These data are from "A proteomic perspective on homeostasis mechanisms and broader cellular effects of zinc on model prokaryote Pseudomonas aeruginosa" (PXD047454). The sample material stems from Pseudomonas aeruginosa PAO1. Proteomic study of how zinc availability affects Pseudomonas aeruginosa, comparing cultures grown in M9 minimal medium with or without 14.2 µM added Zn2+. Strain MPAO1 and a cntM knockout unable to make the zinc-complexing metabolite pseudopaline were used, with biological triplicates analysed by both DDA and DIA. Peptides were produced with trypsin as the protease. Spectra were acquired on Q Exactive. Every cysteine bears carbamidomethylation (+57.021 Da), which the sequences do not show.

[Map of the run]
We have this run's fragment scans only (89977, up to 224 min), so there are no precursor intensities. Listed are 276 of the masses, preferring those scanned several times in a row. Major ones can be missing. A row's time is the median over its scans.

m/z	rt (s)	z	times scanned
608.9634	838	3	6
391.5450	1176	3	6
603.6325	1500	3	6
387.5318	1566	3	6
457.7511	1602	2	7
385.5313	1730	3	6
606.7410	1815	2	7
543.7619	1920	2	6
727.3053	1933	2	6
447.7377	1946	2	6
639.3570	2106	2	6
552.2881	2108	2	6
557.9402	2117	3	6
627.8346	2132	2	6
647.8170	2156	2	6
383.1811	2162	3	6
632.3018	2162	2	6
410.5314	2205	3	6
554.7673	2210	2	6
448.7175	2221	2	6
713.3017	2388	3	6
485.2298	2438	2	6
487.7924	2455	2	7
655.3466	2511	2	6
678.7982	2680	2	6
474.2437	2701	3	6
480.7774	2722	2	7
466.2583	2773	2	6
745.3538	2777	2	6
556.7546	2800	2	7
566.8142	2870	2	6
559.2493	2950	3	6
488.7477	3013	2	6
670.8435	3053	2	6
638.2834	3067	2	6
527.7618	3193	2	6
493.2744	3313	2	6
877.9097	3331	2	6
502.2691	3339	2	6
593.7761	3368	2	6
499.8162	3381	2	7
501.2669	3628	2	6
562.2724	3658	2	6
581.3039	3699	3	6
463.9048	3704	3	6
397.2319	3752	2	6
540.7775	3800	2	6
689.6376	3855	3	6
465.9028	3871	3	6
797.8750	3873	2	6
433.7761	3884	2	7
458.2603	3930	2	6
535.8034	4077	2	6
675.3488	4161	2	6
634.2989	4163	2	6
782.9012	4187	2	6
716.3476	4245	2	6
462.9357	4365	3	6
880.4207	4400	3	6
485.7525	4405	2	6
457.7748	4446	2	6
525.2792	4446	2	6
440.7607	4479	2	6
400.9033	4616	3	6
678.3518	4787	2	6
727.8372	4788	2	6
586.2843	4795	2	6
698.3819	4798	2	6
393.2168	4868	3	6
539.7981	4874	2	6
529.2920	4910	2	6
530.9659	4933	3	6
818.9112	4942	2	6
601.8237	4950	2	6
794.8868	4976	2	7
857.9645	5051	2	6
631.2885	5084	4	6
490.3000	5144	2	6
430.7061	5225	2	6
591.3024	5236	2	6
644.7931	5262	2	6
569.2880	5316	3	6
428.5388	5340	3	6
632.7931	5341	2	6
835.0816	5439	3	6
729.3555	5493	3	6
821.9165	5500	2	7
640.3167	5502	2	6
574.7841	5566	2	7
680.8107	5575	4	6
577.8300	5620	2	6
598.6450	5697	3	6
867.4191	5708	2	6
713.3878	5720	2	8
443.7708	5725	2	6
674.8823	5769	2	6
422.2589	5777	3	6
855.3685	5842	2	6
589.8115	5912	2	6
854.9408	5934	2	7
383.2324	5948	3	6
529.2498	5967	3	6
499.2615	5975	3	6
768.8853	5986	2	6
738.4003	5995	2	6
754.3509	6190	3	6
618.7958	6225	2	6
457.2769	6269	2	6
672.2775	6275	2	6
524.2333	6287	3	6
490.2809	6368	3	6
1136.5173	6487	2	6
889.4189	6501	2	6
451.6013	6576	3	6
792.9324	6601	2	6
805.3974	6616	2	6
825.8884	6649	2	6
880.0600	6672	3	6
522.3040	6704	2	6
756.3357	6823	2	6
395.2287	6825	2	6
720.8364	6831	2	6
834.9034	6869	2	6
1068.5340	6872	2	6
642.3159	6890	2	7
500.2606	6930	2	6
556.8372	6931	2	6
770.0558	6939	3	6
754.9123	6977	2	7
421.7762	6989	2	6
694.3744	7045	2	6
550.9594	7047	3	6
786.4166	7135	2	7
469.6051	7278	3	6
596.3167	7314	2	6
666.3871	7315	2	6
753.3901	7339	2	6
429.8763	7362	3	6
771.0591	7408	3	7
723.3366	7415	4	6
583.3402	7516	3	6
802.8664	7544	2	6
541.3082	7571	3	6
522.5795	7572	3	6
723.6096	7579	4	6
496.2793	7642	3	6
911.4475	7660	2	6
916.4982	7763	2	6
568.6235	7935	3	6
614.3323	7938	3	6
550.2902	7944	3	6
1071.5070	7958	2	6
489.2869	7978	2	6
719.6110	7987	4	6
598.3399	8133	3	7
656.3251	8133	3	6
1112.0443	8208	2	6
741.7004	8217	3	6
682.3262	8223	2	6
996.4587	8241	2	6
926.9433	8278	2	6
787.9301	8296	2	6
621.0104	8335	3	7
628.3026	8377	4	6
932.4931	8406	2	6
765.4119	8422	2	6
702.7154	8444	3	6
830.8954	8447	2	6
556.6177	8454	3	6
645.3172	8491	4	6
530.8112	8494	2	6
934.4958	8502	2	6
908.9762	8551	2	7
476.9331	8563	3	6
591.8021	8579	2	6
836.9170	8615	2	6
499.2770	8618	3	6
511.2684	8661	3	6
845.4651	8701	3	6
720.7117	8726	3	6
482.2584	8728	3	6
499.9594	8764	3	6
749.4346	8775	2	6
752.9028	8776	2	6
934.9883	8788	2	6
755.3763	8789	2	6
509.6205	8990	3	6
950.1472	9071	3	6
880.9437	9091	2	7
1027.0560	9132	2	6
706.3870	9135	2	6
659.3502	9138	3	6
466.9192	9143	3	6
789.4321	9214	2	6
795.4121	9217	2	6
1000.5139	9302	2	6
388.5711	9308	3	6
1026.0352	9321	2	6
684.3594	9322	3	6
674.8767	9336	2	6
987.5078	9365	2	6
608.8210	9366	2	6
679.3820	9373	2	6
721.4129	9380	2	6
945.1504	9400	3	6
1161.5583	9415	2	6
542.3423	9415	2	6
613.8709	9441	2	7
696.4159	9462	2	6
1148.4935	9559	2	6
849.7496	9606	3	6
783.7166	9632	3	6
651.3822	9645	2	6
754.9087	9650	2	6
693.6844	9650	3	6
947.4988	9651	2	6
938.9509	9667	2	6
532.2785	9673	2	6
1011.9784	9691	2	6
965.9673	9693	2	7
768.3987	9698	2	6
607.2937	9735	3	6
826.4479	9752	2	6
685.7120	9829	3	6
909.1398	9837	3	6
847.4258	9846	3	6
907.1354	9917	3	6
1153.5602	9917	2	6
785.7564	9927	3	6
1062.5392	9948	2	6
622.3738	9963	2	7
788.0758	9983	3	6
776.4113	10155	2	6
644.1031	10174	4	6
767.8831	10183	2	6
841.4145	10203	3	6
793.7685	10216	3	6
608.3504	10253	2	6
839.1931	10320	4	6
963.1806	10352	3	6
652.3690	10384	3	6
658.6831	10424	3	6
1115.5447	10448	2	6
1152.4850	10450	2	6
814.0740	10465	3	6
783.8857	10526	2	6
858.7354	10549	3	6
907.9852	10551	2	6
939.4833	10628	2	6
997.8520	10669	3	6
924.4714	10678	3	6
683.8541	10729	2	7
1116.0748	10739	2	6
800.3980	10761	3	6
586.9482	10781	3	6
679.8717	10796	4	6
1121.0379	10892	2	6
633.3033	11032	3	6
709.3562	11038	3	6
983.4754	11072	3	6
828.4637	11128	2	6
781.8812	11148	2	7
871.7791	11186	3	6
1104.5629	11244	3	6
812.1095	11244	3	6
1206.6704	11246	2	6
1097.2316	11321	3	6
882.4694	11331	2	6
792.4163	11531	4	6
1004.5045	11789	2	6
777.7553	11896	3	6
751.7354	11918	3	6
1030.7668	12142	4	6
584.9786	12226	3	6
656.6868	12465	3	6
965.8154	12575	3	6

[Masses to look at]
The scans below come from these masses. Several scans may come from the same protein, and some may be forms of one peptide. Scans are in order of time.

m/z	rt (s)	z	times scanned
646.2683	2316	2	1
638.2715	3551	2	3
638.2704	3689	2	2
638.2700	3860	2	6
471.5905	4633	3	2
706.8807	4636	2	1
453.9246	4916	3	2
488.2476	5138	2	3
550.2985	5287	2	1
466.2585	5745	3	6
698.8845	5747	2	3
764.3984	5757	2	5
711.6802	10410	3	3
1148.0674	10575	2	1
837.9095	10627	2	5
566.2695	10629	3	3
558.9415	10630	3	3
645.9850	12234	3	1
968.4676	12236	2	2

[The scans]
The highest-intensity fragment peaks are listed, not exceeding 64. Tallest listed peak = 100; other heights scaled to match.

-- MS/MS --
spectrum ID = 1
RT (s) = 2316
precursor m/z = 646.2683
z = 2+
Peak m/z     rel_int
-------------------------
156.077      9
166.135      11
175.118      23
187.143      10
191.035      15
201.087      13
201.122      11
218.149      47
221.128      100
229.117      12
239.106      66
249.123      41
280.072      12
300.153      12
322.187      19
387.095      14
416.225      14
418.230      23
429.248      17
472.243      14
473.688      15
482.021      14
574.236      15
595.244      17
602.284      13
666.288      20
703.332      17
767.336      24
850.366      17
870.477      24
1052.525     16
Fragment assignments: 175.12 (y1), 595.24 (y5), 666.29 (y6), 767.34 (y7), 249.12 (b2), 416.23 (y4-CH4SO), 703.33 (y7-CH4SO), 221.13 (a2)
Putative peptide: TFEM(ox)TADGTM(ox)R - 0.99
Protein: Isocitrate dehydrogenase [NADP] (idh, Q9I0L4)

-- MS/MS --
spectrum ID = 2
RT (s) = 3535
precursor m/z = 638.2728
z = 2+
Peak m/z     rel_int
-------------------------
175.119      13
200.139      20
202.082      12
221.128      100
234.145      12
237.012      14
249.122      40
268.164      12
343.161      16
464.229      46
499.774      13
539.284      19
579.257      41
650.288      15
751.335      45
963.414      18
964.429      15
Against scan 1, the neutral mass is about 15.99 Da lighter. Shared peaks include scan 1's b2 and y1. Shifted by that mass: scan 1's y5 to 579.26, y6 to 650.29, y7 to 751.34.
Fragment assignments: 175.12 (y1), 464.23 (y4), 579.26 (y5), 650.29 (y6), 751.34 (y7), 249.12 (b2), 963.41 (y9-CH4SO), 221.13 (a2)
Putative peptide: TFEM(ox)TADGTMR - 0.99
Protein: Isocitrate dehydrogenase [NADP] (idh, Q9I0L4)

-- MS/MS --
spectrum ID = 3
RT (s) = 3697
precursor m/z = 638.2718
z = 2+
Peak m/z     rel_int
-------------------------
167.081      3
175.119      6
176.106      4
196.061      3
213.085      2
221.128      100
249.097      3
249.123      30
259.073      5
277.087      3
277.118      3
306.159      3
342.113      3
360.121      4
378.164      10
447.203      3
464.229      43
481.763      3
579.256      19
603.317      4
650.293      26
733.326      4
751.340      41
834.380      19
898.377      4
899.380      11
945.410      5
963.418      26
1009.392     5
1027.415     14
The same precursor as scan 2, but 3 min later. Recurring here: scan 2's b2, y1, y4, y5, y6 and y7.
Fragment assignments: 175.12 (y1), 306.16 (y2), 464.23 (y4), 579.26 (y5), 650.29 (y6), 751.34 (y7), 898.38 (y8), 1027.42 (y9), 249.12 (b2), 378.16 (b3), 447.20 (y4-NH3), 733.33 (y7-H2O), 834.38 (y8-CH4SO), 963.42 (y9-CH4SO), 221.13 (a2), 259.07 (int EM(ox)-H2O), 277.09 (int EM(ox)), 277.12 (int FE)
Putative peptide: TFEM(ox)TADGTMR - 0.99
Protein: Isocitrate dehydrogenase [NADP] (idh, Q9I0L4)

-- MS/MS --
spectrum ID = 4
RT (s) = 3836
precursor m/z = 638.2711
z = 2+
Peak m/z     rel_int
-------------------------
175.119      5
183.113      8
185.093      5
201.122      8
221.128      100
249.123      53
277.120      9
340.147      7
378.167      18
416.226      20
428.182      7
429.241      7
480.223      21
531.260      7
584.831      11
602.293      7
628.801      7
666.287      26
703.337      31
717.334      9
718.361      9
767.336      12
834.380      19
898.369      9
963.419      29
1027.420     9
Same precursor as scan 3, but 2 min later. A modification may sit on another residue here, which would move the fragments between the two sites. Shared peaks include that scan's b2, b3, y1, y8 and y9.
Fragment assignments: 175.12 (y1), 480.22 (y4), 666.29 (y6), 767.34 (y7), 898.37 (y8), 1027.42 (y9), 249.12 (b2), 378.17 (b3), 416.23 (y4-CH4SO), 602.29 (y6-CH4SO), 703.34 (y7-CH4SO), 834.38 (y8-CH4SO), 963.42 (y9-CH4SO), 221.13 (a2), 277.12 (int FE)
Putative peptide: TFEMTADGTM(ox)R - 0.99
Protein: Isocitrate dehydrogenase [NADP] (idh, Q9I0L4)

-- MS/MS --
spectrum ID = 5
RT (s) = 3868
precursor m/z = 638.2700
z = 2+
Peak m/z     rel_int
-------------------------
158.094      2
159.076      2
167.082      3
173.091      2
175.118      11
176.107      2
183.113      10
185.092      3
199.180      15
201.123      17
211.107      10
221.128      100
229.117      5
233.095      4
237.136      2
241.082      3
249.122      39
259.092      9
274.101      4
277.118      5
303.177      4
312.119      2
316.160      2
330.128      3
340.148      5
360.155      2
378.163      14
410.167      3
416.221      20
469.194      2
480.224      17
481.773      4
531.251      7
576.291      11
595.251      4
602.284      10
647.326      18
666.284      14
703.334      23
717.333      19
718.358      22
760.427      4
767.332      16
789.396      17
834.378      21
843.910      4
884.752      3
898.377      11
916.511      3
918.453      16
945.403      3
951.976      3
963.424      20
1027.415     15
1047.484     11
The same precursor as scan 4. Recurring here: that scan's b2, b3, y1, y4, y6, y7, y8 and y9.
Fragment assignments: 175.12 (y1), 480.22 (y4), 595.25 (y5), 666.28 (y6), 767.33 (y7), 898.38 (y8), 1027.42 (y9), 249.12 (b2), 378.16 (b3), 158.09 (y1-NH3), 416.22 (y4-CH4SO), 531.25 (y5-CH4SO), 602.28 (y6-CH4SO), 703.33 (y7-CH4SO), 834.38 (y8-CH4SO), 360.16 (b3-H2O), 221.13 (a2), 159.08 (int GT), 173.09 (int TA), 233.10 (int MT), 274.10 (int DGT), 277.12 (int FE)
Putative peptide: TFEMTADGTM(ox)R - 0.99
Protein: Isocitrate dehydrogenase [NADP] (idh, Q9I0L4)

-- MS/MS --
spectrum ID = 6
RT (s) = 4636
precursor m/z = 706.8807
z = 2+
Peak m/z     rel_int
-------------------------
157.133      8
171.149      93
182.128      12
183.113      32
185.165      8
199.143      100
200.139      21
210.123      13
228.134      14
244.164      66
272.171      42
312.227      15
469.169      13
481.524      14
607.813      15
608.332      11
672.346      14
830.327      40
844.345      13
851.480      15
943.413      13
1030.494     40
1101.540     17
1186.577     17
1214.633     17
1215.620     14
Fragment assignments: 672.35 (y5), 1030.49 (y9), 1101.54 (y10), 1214.63 (y11), 607.81 (y11^2+), 199.14 (b2), 312.23 (b3), 171.15 (a2)
Putative peptide: VVLADGSVLM(ox)QHK - 0.90
Protein: Isocitrate dehydrogenase [NADP] (idh, Q9I0L4)

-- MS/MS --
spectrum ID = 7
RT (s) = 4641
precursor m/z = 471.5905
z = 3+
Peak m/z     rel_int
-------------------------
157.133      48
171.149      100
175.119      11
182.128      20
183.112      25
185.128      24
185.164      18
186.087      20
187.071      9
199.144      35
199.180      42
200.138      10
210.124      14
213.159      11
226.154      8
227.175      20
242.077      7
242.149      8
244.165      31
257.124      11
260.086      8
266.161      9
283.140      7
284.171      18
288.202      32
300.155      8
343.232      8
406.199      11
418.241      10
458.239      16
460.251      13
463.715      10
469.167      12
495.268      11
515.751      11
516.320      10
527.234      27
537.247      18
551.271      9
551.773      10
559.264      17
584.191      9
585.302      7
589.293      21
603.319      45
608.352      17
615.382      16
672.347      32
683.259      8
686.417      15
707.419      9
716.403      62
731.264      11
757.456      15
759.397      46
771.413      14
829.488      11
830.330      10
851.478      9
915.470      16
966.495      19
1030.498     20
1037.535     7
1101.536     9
The same neutral mass as scan 6, in a different charge state and at about the same time. The peaks in common include that scan's b2, y5, y9 and y10.
Fragment assignments: 284.17 (y2), 559.26 (y4), 672.35 (y5), 771.41 (y6), 915.47 (y8), 458.24 (y8^2+), 1030.50 (y9), 515.75 (y9^2+), 1101.54 (y10), 551.27 (y10^2+), 199.14 (b2), 266.16 (y2-H2O), 495.27 (y4-CH4SO), 608.35 (y5-CH4SO), 707.42 (y6-CH4SO), 966.50 (y9-CH4SO), 1037.54 (y10-CH4SO), 171.15 (a2), 242.08 (int DGS-H2O), 260.09 (int DGS), 300.16 (int LAD), 551.77 (y10^2+ 13C)
Putative peptide: VVLADGSVLM(ox)QHK - 0.99
Protein: Isocitrate dehydrogenase [NADP] (idh, Q9I0L4)

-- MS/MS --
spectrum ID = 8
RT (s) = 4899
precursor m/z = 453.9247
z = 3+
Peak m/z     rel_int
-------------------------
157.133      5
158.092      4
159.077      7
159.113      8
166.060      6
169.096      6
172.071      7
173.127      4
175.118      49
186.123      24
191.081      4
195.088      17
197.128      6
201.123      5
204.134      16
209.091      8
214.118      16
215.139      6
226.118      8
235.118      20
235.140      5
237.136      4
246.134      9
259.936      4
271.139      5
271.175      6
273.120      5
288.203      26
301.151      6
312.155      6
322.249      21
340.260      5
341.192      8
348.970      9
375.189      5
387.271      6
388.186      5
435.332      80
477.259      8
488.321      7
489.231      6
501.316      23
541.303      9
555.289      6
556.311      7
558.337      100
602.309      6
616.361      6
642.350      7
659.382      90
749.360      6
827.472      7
Fragment assignments: 175.12 (y1), 288.20 (y2), 387.27 (y3), 501.32 (y4), 558.34 (y5), 659.38 (y6), 186.12 (b2), 301.15 (b3), 602.31 (b6), 158.09 (y1-NH3), 271.18 (y2-NH3), 541.30 (y5-NH3), 642.35 (y6-NH3), 827.47 (y8-H2O), 169.10 (b2-NH3), 159.08 (int TG), 172.07 (int GN), 173.13 (int IS-CO), 197.13 (int TI-H2O), 201.12 (int IS), 214.12 (int NV), 215.14 (int TI), 271.14 (int GNV), 273.12 (int TGN)
Putative peptide: GKDTISVTGNVLR - 0.99
Protein: Isocitrate dehydrogenase [NADP] (idh, Q9I0L4)

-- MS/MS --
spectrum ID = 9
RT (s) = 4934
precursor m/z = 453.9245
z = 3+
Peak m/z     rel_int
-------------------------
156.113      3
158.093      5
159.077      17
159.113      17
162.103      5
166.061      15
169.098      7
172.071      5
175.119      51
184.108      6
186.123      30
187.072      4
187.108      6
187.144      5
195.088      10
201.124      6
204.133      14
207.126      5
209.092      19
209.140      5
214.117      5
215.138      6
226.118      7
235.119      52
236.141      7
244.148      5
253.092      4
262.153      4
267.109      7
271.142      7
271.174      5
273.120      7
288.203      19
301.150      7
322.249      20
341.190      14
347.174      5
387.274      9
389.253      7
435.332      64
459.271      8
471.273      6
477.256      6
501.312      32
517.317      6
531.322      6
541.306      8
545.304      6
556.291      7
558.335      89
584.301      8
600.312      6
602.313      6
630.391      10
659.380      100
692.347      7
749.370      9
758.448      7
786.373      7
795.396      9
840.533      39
The same precursor as scan 8. Shared peaks include that scan's b3, b6, y1, y2, y3, y4, y5 and y6.
Fragment assignments: 175.12 (y1), 288.20 (y2), 387.27 (y3), 501.31 (y4), 558.34 (y5), 659.38 (y6), 758.45 (y7), 186.12 (b2), 301.15 (b3), 602.31 (b6), 158.09 (y1-NH3), 271.17 (y2-NH3), 541.31 (y5-NH3), 471.27 (y9-NH3^2+), 169.10 (b2-NH3), 584.30 (b6-H2O), 159.08 (int TG), 159.11 (int SV-CO), 172.07 (int GN), 187.11 (int SV), 187.14 (int TI-CO), 201.12 (int IS), 214.12 (int NV), 215.14 (int TI), 271.14 (int GNV), 273.12 (int TGN)
Putative peptide: GKDTISVTGNVLR - 0.99
Protein: Isocitrate dehydrogenase [NADP] (idh, Q9I0L4)
Further peaks fit a co-eluting peptide: NKPHVNVGTIGHVDHGK, 4+, precursor 452.99. Ions: 204.13 (y2), 341.19 (y3), 477.26 (b4), 692.35 (y6), 749.37 (y7)

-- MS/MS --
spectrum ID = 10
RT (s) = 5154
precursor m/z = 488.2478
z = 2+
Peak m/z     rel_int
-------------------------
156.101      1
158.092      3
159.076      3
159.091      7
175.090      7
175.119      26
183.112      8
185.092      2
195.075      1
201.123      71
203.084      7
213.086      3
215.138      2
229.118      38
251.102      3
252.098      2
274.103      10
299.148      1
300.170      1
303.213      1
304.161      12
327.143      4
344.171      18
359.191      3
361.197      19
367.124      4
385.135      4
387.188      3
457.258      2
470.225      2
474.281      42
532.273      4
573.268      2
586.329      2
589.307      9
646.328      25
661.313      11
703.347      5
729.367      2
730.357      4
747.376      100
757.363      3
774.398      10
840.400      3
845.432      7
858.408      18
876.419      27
Fragment assignments: 175.12 (y1), 361.20 (y2), 474.28 (y3), 589.31 (y4), 646.33 (y5), 747.38 (y6), 876.42 (y7), 229.12 (b2), 387.19 (b4), 158.09 (y1-NH3), 344.17 (y2-NH3), 457.26 (y3-NH3), 729.37 (y6-H2O), 730.36 (y6-NH3), 858.41 (y7-H2O), 201.12 (a2), 359.19 (a4), 159.08 (int TG), 274.10 (int TGD), 300.17 (int IW), 159.09 (imm. W)
Putative peptide: VETGDIWR - 0.99
Protein: Isocitrate dehydrogenase [NADP] (idh, Q9I0L4)

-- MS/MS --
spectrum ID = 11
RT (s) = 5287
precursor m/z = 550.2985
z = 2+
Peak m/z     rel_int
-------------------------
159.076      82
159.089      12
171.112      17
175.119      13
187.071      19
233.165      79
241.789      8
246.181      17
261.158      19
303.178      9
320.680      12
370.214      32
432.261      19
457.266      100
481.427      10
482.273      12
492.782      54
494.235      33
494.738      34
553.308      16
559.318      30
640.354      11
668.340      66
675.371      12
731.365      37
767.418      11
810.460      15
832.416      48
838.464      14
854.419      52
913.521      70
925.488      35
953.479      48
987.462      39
Fragment assignments: 246.18 (y2), 432.26 (y3), 913.52 (y7), 457.27 (y7^2+), 492.78 (y8^2+), 187.07 (b2), 553.31 (b5), 668.34 (b6), 854.42 (b7), 953.48 (b8), 159.08 (a2), 925.49 (a8), 482.27 (int PIRD), 767.42 (int PIRDWV), 159.09 (imm. W)
Putative peptide: DAPIRDWVK - 0.99
Protein: Isocitrate dehydrogenase [NADP] (idh, Q9I0L4)

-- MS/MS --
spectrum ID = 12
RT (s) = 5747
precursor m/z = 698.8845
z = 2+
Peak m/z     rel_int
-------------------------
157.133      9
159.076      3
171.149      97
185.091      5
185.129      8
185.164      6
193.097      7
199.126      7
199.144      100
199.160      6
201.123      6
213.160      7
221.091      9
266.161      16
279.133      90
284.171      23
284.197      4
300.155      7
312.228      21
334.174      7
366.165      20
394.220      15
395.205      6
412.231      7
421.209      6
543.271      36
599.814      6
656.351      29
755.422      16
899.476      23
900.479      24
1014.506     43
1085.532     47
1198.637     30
Relative to scan 6, this peptide measures about 15.99 Da lighter. Recurring here: that scan's b2 and b3. Moved by the same mass, divided by the ion's charge: that scan's y5 to 656.35, y9 to 1014.51, y10 to 1085.53, y11 to 1198.64, y11^2+ to 599.81.
Fragment assignments: 284.17 (y2), 412.23 (y3), 543.27 (y4), 656.35 (y5), 755.42 (y6), 899.48 (y8), 1014.51 (y9), 1085.53 (y10), 1198.64 (y11), 599.81 (y11^2+), 199.14 (b2), 312.23 (b3), 266.16 (y2-H2O), 394.22 (y3-H2O), 395.21 (y3-NH3), 171.15 (a2), 157.13 (int LA-CO), 185.13 (int LA), 185.16 (int VL-CO), 213.16 (int VL), 284.20 (int VLA), 300.16 (int LAD), 900.48 (y8 13C)
Putative peptide: VVLADGSVLMQHK - 0.99
Protein: Isocitrate dehydrogenase [NADP] (idh, Q9I0L4)

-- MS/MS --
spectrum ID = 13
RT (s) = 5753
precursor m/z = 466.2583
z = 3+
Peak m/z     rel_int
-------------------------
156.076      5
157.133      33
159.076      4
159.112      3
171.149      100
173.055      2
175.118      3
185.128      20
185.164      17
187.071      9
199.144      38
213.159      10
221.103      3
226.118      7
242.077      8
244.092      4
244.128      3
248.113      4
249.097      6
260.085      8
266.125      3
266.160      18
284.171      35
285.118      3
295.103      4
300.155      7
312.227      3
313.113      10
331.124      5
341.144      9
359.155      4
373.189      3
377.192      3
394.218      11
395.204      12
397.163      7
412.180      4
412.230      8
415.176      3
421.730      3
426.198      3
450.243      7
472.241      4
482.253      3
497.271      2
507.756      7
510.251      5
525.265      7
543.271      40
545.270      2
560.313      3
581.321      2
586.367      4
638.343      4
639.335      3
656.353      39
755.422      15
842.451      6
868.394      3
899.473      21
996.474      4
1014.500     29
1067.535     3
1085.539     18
The same neutral mass as scan 12, in a different charge state and at about the same time. Recurring here: that scan's y2, y3, y4, y5, y6, y8, y9 and y10.
Fragment assignments: 284.17 (y2), 412.23 (y3), 543.27 (y4), 656.35 (y5), 755.42 (y6), 842.45 (y7), 421.73 (y7^2+), 899.47 (y8), 450.24 (y8^2+), 1014.50 (y9), 507.76 (y9^2+), 1085.54 (y10), 199.14 (b2), 312.23 (b3), 266.16 (y2-H2O), 394.22 (y3-H2O), 395.20 (y3-NH3), 1067.54 (y10-H2O), 171.15 (a2), 157.13 (int LA-CO), 159.08 (int AD-CO), 173.06 (int DG), 185.13 (int LA), 185.16 (int VL-CO), 187.07 (int AD), 213.16 (int VL), 226.12 (int GSV-H2O), 242.08 (int DGS-H2O), 244.09 (int ADG), 244.13 (int GSV), 260.09 (int DGS), 266.13 (int QH), 300.16 (int LAD), 331.12 (int ADGS), 359.16 (int DGSV), 373.19 (int LMQ), 397.16 (int MQH), 510.25 (int LMQH)
Putative peptide: VVLADGSVLMQHK - 0.99
Protein: Isocitrate dehydrogenase [NADP] (idh, Q9I0L4)

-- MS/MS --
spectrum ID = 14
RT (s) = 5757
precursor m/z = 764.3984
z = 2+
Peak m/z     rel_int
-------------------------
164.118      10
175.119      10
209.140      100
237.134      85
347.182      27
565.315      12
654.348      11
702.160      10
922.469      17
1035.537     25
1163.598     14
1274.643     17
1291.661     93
Fragment assignments: 175.12 (y1), 565.32 (y4), 922.47 (y7), 1035.54 (y8), 1163.60 (y9), 1291.66 (y10), 237.13 (b2), 1274.64 (y10-NH3), 347.18 (b3-H2O), 209.14 (a2)
Putative peptide: HVQQLVEENYLR - 0.99
Protein: Isocitrate dehydrogenase [NADP] (idh, Q9I0L4)

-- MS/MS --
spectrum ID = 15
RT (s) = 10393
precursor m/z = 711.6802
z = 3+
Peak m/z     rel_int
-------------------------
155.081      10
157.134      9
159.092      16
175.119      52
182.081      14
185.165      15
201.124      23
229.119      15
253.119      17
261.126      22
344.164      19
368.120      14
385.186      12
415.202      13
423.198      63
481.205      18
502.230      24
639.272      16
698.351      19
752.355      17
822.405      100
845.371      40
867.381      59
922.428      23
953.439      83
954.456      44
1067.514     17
Fragment assignments: 175.12 (y1), 822.41 (y7), 953.44 (y8), 368.12 (b3), 481.21 (b4), 639.27 (b6), 752.36 (b7), 867.38 (b8), 1067.51 (b10), 201.12 (int IS), 229.12 (int DL)
Putative peptide: DHDLTGLDISIMGYNEAIR - 0.99
Protein: Isocitrate dehydrogenase [NADP] (idh, Q9I0L4)

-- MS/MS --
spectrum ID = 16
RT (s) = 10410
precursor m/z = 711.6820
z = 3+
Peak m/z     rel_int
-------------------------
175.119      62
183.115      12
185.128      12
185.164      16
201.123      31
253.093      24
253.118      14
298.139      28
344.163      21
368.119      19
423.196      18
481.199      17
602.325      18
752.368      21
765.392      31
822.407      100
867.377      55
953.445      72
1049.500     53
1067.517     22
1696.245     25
Same precursor as scan 15 and at about the same time. The peaks in common include scan 15's b3, b4, b7, b8, b10, y1, y7 and y8.
Fragment assignments: 175.12 (y1), 602.33 (y5), 765.39 (y6), 822.41 (y7), 953.45 (y8), 253.09 (b2), 368.12 (b3), 481.20 (b4), 752.37 (b7), 867.38 (b8), 1067.52 (b10), 1049.50 (b10-H2O), 183.12 (int IS-H2O), 185.13 (int AI), 201.12 (int IS)
Putative peptide: DHDLTGLDISIMGYNEAIR - 0.99
Protein: Isocitrate dehydrogenase [NADP] (idh, Q9I0L4)

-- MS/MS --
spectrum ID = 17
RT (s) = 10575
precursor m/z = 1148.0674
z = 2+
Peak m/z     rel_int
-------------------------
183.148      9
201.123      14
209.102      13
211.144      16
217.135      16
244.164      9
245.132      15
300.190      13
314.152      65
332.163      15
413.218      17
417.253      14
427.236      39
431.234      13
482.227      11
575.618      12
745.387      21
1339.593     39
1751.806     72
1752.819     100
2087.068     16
Fragment assignments: 244.16 (y2), 745.39 (y9), 1339.59 (y15), 1751.81 (y19), 245.13 (b2), 332.16 (b3), 314.15 (b3-H2O), 427.24 (b4-H2O), 217.14 (a2), 183.15 (int PL-CO), 201.12 (int LS), 211.14 (int PL), 300.19 (int SIV), 413.22 (int PLMA), 1752.82 (y19 13C)
Putative peptide: MLSIVPLMAGGGMYETGAGGSAPK - 0.90
Protein: Isocitrate dehydrogenase [NADP] (idh, Q9I0L4)

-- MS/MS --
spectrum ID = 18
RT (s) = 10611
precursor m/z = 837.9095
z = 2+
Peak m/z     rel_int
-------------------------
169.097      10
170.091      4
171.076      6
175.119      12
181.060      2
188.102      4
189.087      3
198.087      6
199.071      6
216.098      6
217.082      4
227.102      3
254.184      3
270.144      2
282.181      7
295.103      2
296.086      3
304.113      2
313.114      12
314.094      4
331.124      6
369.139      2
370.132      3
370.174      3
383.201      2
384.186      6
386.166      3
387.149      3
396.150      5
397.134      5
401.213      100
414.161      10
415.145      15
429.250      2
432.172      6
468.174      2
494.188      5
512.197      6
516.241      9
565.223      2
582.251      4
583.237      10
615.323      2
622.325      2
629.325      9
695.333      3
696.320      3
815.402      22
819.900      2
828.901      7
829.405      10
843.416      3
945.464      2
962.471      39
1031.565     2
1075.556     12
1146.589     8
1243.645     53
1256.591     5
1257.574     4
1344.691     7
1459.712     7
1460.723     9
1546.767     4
Fragment assignments: 175.12 (y1), 401.21 (y3), 516.24 (y4), 629.33 (y5), 815.40 (y6), 962.47 (y7), 1075.56 (y8), 1146.59 (y9), 1243.65 (y10), 622.33 (y10^2+), 1344.69 (y11), 1459.71 (y12), 216.10 (b2), 331.12 (b3), 432.17 (b4), 383.20 (y3-H2O), 384.19 (y3-NH3), 198.09 (b2-H2O), 199.07 (b2-NH3), 313.11 (b3-H2O), 314.09 (b3-NH3), 414.16 (b4-H2O), 415.15 (b4-NH3), 512.20 (b5-NH3), 582.25 (b6-H2O), 583.24 (b6-NH3), 695.33 (b7-H2O), 696.32 (b7-NH3), 1256.59 (b11-H2O), 1257.57 (b11-NH3), 188.10 (a2), 828.90 (precursor-H2O^2+), 169.10 (int PA), 189.09 (int DT-CO), 217.08 (int DT), 227.10 (int PE), 270.14 (int TPA), 282.18 (int PAI), 304.11 (int SDT), 429.25 (int PAIF), 615.32 (int PAIFW), 829.41 (precursor-H2O^2+ 13C), 1460.72 (y12 13C)
Putative peptide: QSDTPAIFWLDPER - 0.99
Protein: Isocitrate dehydrogenase [NADP] (idh, Q9I0L4)

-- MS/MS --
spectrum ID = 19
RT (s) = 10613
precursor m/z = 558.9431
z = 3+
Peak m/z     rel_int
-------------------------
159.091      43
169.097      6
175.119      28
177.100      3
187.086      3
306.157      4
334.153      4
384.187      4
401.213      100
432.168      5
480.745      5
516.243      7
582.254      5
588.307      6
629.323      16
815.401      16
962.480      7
The same neutral mass as scan 18, in a different charge state and at about the same time. Shared peaks include scan 18's b4, y1, y3, y4, y5, y6 and y7.
Fragment assignments: 175.12 (y1), 401.21 (y3), 516.24 (y4), 629.32 (y5), 815.40 (y6), 962.48 (y7), 432.17 (b4), 384.19 (y3-NH3), 306.16 (y5-H2O^2+), 582.25 (b6-H2O), 169.10 (int PA), 334.15 (int FW), 159.09 (imm. W)
Putative peptide: QSDTPAIFWLDPER - 0.99
Protein: Isocitrate dehydrogenase [NADP] (idh, Q9I0L4)

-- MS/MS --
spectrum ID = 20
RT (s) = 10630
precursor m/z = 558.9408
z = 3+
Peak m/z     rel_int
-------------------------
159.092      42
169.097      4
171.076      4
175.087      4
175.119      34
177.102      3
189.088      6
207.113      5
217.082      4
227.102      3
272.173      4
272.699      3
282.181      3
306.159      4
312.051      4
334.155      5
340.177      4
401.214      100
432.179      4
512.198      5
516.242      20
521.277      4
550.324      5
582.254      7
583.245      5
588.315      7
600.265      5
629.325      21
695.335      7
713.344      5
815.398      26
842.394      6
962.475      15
The same neutral mass as scan 18, in a different charge state and at about the same time. The peaks in common include scan 18's b4, y1, y3, y4, y5, y6 and y7.
Fragment assignments: 175.12 (y1), 401.21 (y3), 516.24 (y4), 629.33 (y5), 815.40 (y6), 962.48 (y7), 432.18 (b4), 600.27 (b6), 713.34 (b7), 306.16 (y5-H2O^2+), 512.20 (b5-NH3), 582.25 (b6-H2O), 583.25 (b6-NH3), 695.34 (b7-H2O), 842.39 (b8-H2O), 169.10 (int PA), 189.09 (int DT-CO), 217.08 (int DT), 227.10 (int PE), 282.18 (int PAI), 334.16 (int FW), 159.09 (imm. W)
Putative peptide: QSDTPAIFWLDPER - 0.99
Protein: Isocitrate dehydrogenase [NADP] (idh, Q9I0L4)

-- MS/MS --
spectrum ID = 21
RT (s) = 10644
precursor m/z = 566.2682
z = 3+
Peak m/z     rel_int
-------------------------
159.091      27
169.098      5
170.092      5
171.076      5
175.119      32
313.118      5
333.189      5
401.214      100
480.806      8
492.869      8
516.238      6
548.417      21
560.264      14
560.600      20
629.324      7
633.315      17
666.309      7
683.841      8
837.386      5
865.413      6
Fragment assignments: no ion series assigned
Putative peptide: none found

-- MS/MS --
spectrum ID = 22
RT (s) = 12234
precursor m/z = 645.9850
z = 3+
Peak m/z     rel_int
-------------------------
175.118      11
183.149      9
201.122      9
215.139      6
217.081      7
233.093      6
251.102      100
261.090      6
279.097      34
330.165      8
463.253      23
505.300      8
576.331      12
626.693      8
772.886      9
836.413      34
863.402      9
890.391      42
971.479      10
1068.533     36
Fragment assignments: 463.25 (y5), 576.33 (y6), 971.48 (y9), 1068.53 (y10), 772.89 (y14^2+), 279.10 (b2), 201.12 (y2-NH3), 261.09 (b2-H2O), 251.10 (a2), 215.14 (int LT), 217.08 (int TD), 330.17 (int LTD)
Putative peptide: DYLTDLFPIMELGTSAK and a sodium ion in place of a proton (+21.982 Da), position not fixed by the fragments - 0.40
Protein: Isocitrate dehydrogenase [NADP] (idh, Q9I0L4), if the peptide is right

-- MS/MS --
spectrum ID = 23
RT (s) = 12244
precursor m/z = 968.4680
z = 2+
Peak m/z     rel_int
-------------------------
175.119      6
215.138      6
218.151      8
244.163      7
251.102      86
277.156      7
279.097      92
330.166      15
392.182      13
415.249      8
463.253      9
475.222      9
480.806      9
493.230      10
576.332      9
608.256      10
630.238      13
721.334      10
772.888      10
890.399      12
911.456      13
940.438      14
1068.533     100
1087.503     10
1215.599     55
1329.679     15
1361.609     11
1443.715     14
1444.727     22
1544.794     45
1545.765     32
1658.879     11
Fragment assignments: 218.15 (y2), 463.25 (y5), 576.33 (y6), 1068.53 (y10), 1215.60 (y11), 1443.72 (y13), 1544.79 (y14), 772.89 (y14^2+), 279.10 (b2), 392.18 (b3), 493.23 (b4), 608.26 (b5), 721.33 (b6), 475.22 (b4-H2O), 251.10 (a2), 215.14 (int LT), 277.16 (int YL), 330.17 (int LTD), 1444.73 (y13 13C)
Putative peptide: DYLTDLFPIMELGTSAK + a sodium ion in place of a proton (+21.982 Da) (site open) - 0.90
Protein: Isocitrate dehydrogenase [NADP] (idh, Q9I0L4)

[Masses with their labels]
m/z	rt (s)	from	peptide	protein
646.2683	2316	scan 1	TFEM(ox)TADGTM(ox)R	idh
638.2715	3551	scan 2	TFEM(ox)TADGTMR	idh
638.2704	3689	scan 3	TFEM(ox)TADGTMR	idh
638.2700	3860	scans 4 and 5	TFEMTADGTM(ox)R	idh
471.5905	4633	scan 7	VVLADGSVLM(ox)QHK	idh
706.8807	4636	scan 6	VVLADGSVLM(ox)QHK	idh
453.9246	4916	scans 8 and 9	GKDTISVTGNVLR	idh
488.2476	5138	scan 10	VETGDIWR	idh
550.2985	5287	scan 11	DAPIRDWVK	idh
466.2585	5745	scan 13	VVLADGSVLMQHK	idh
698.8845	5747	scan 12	VVLADGSVLMQHK	idh
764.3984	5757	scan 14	HVQQLVEENYLR	idh
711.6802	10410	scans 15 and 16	DHDLTGLDISIMGYNEAIR	idh
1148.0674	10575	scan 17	MLSIVPLMAGGGMYETGAGGSAPK	idh
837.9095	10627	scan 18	QSDTPAIFWLDPER	idh
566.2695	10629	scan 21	unlabelled	-
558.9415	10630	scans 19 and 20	QSDTPAIFWLDPER	idh
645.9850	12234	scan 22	DYLTDLFPIMELGTSAK and a sodium ion in place of a proton (+21.982 Da), position not fixed by the fragments (only a guess)	idh, if the peptide is right
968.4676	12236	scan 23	DYLTDLFPIMELGTSAK, carrying a sodium ion in place of a proton (+21.982 Da) at an undetermined site	idh

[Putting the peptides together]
- Scans 1, 2, 3, 4, 5, 6, 7, 8, 9, 10, 11, 12, 13, 14, 15, 16, 17, 18, 19, 20 and 23: 10 peptides of Isocitrate dehydrogenase [NADP] (idh, Q9I0L4). These scans cover residues 426-457, 463-471, 479-492, 508-526 and 535-600 of its 741 residues. Scan 22 may belong here too.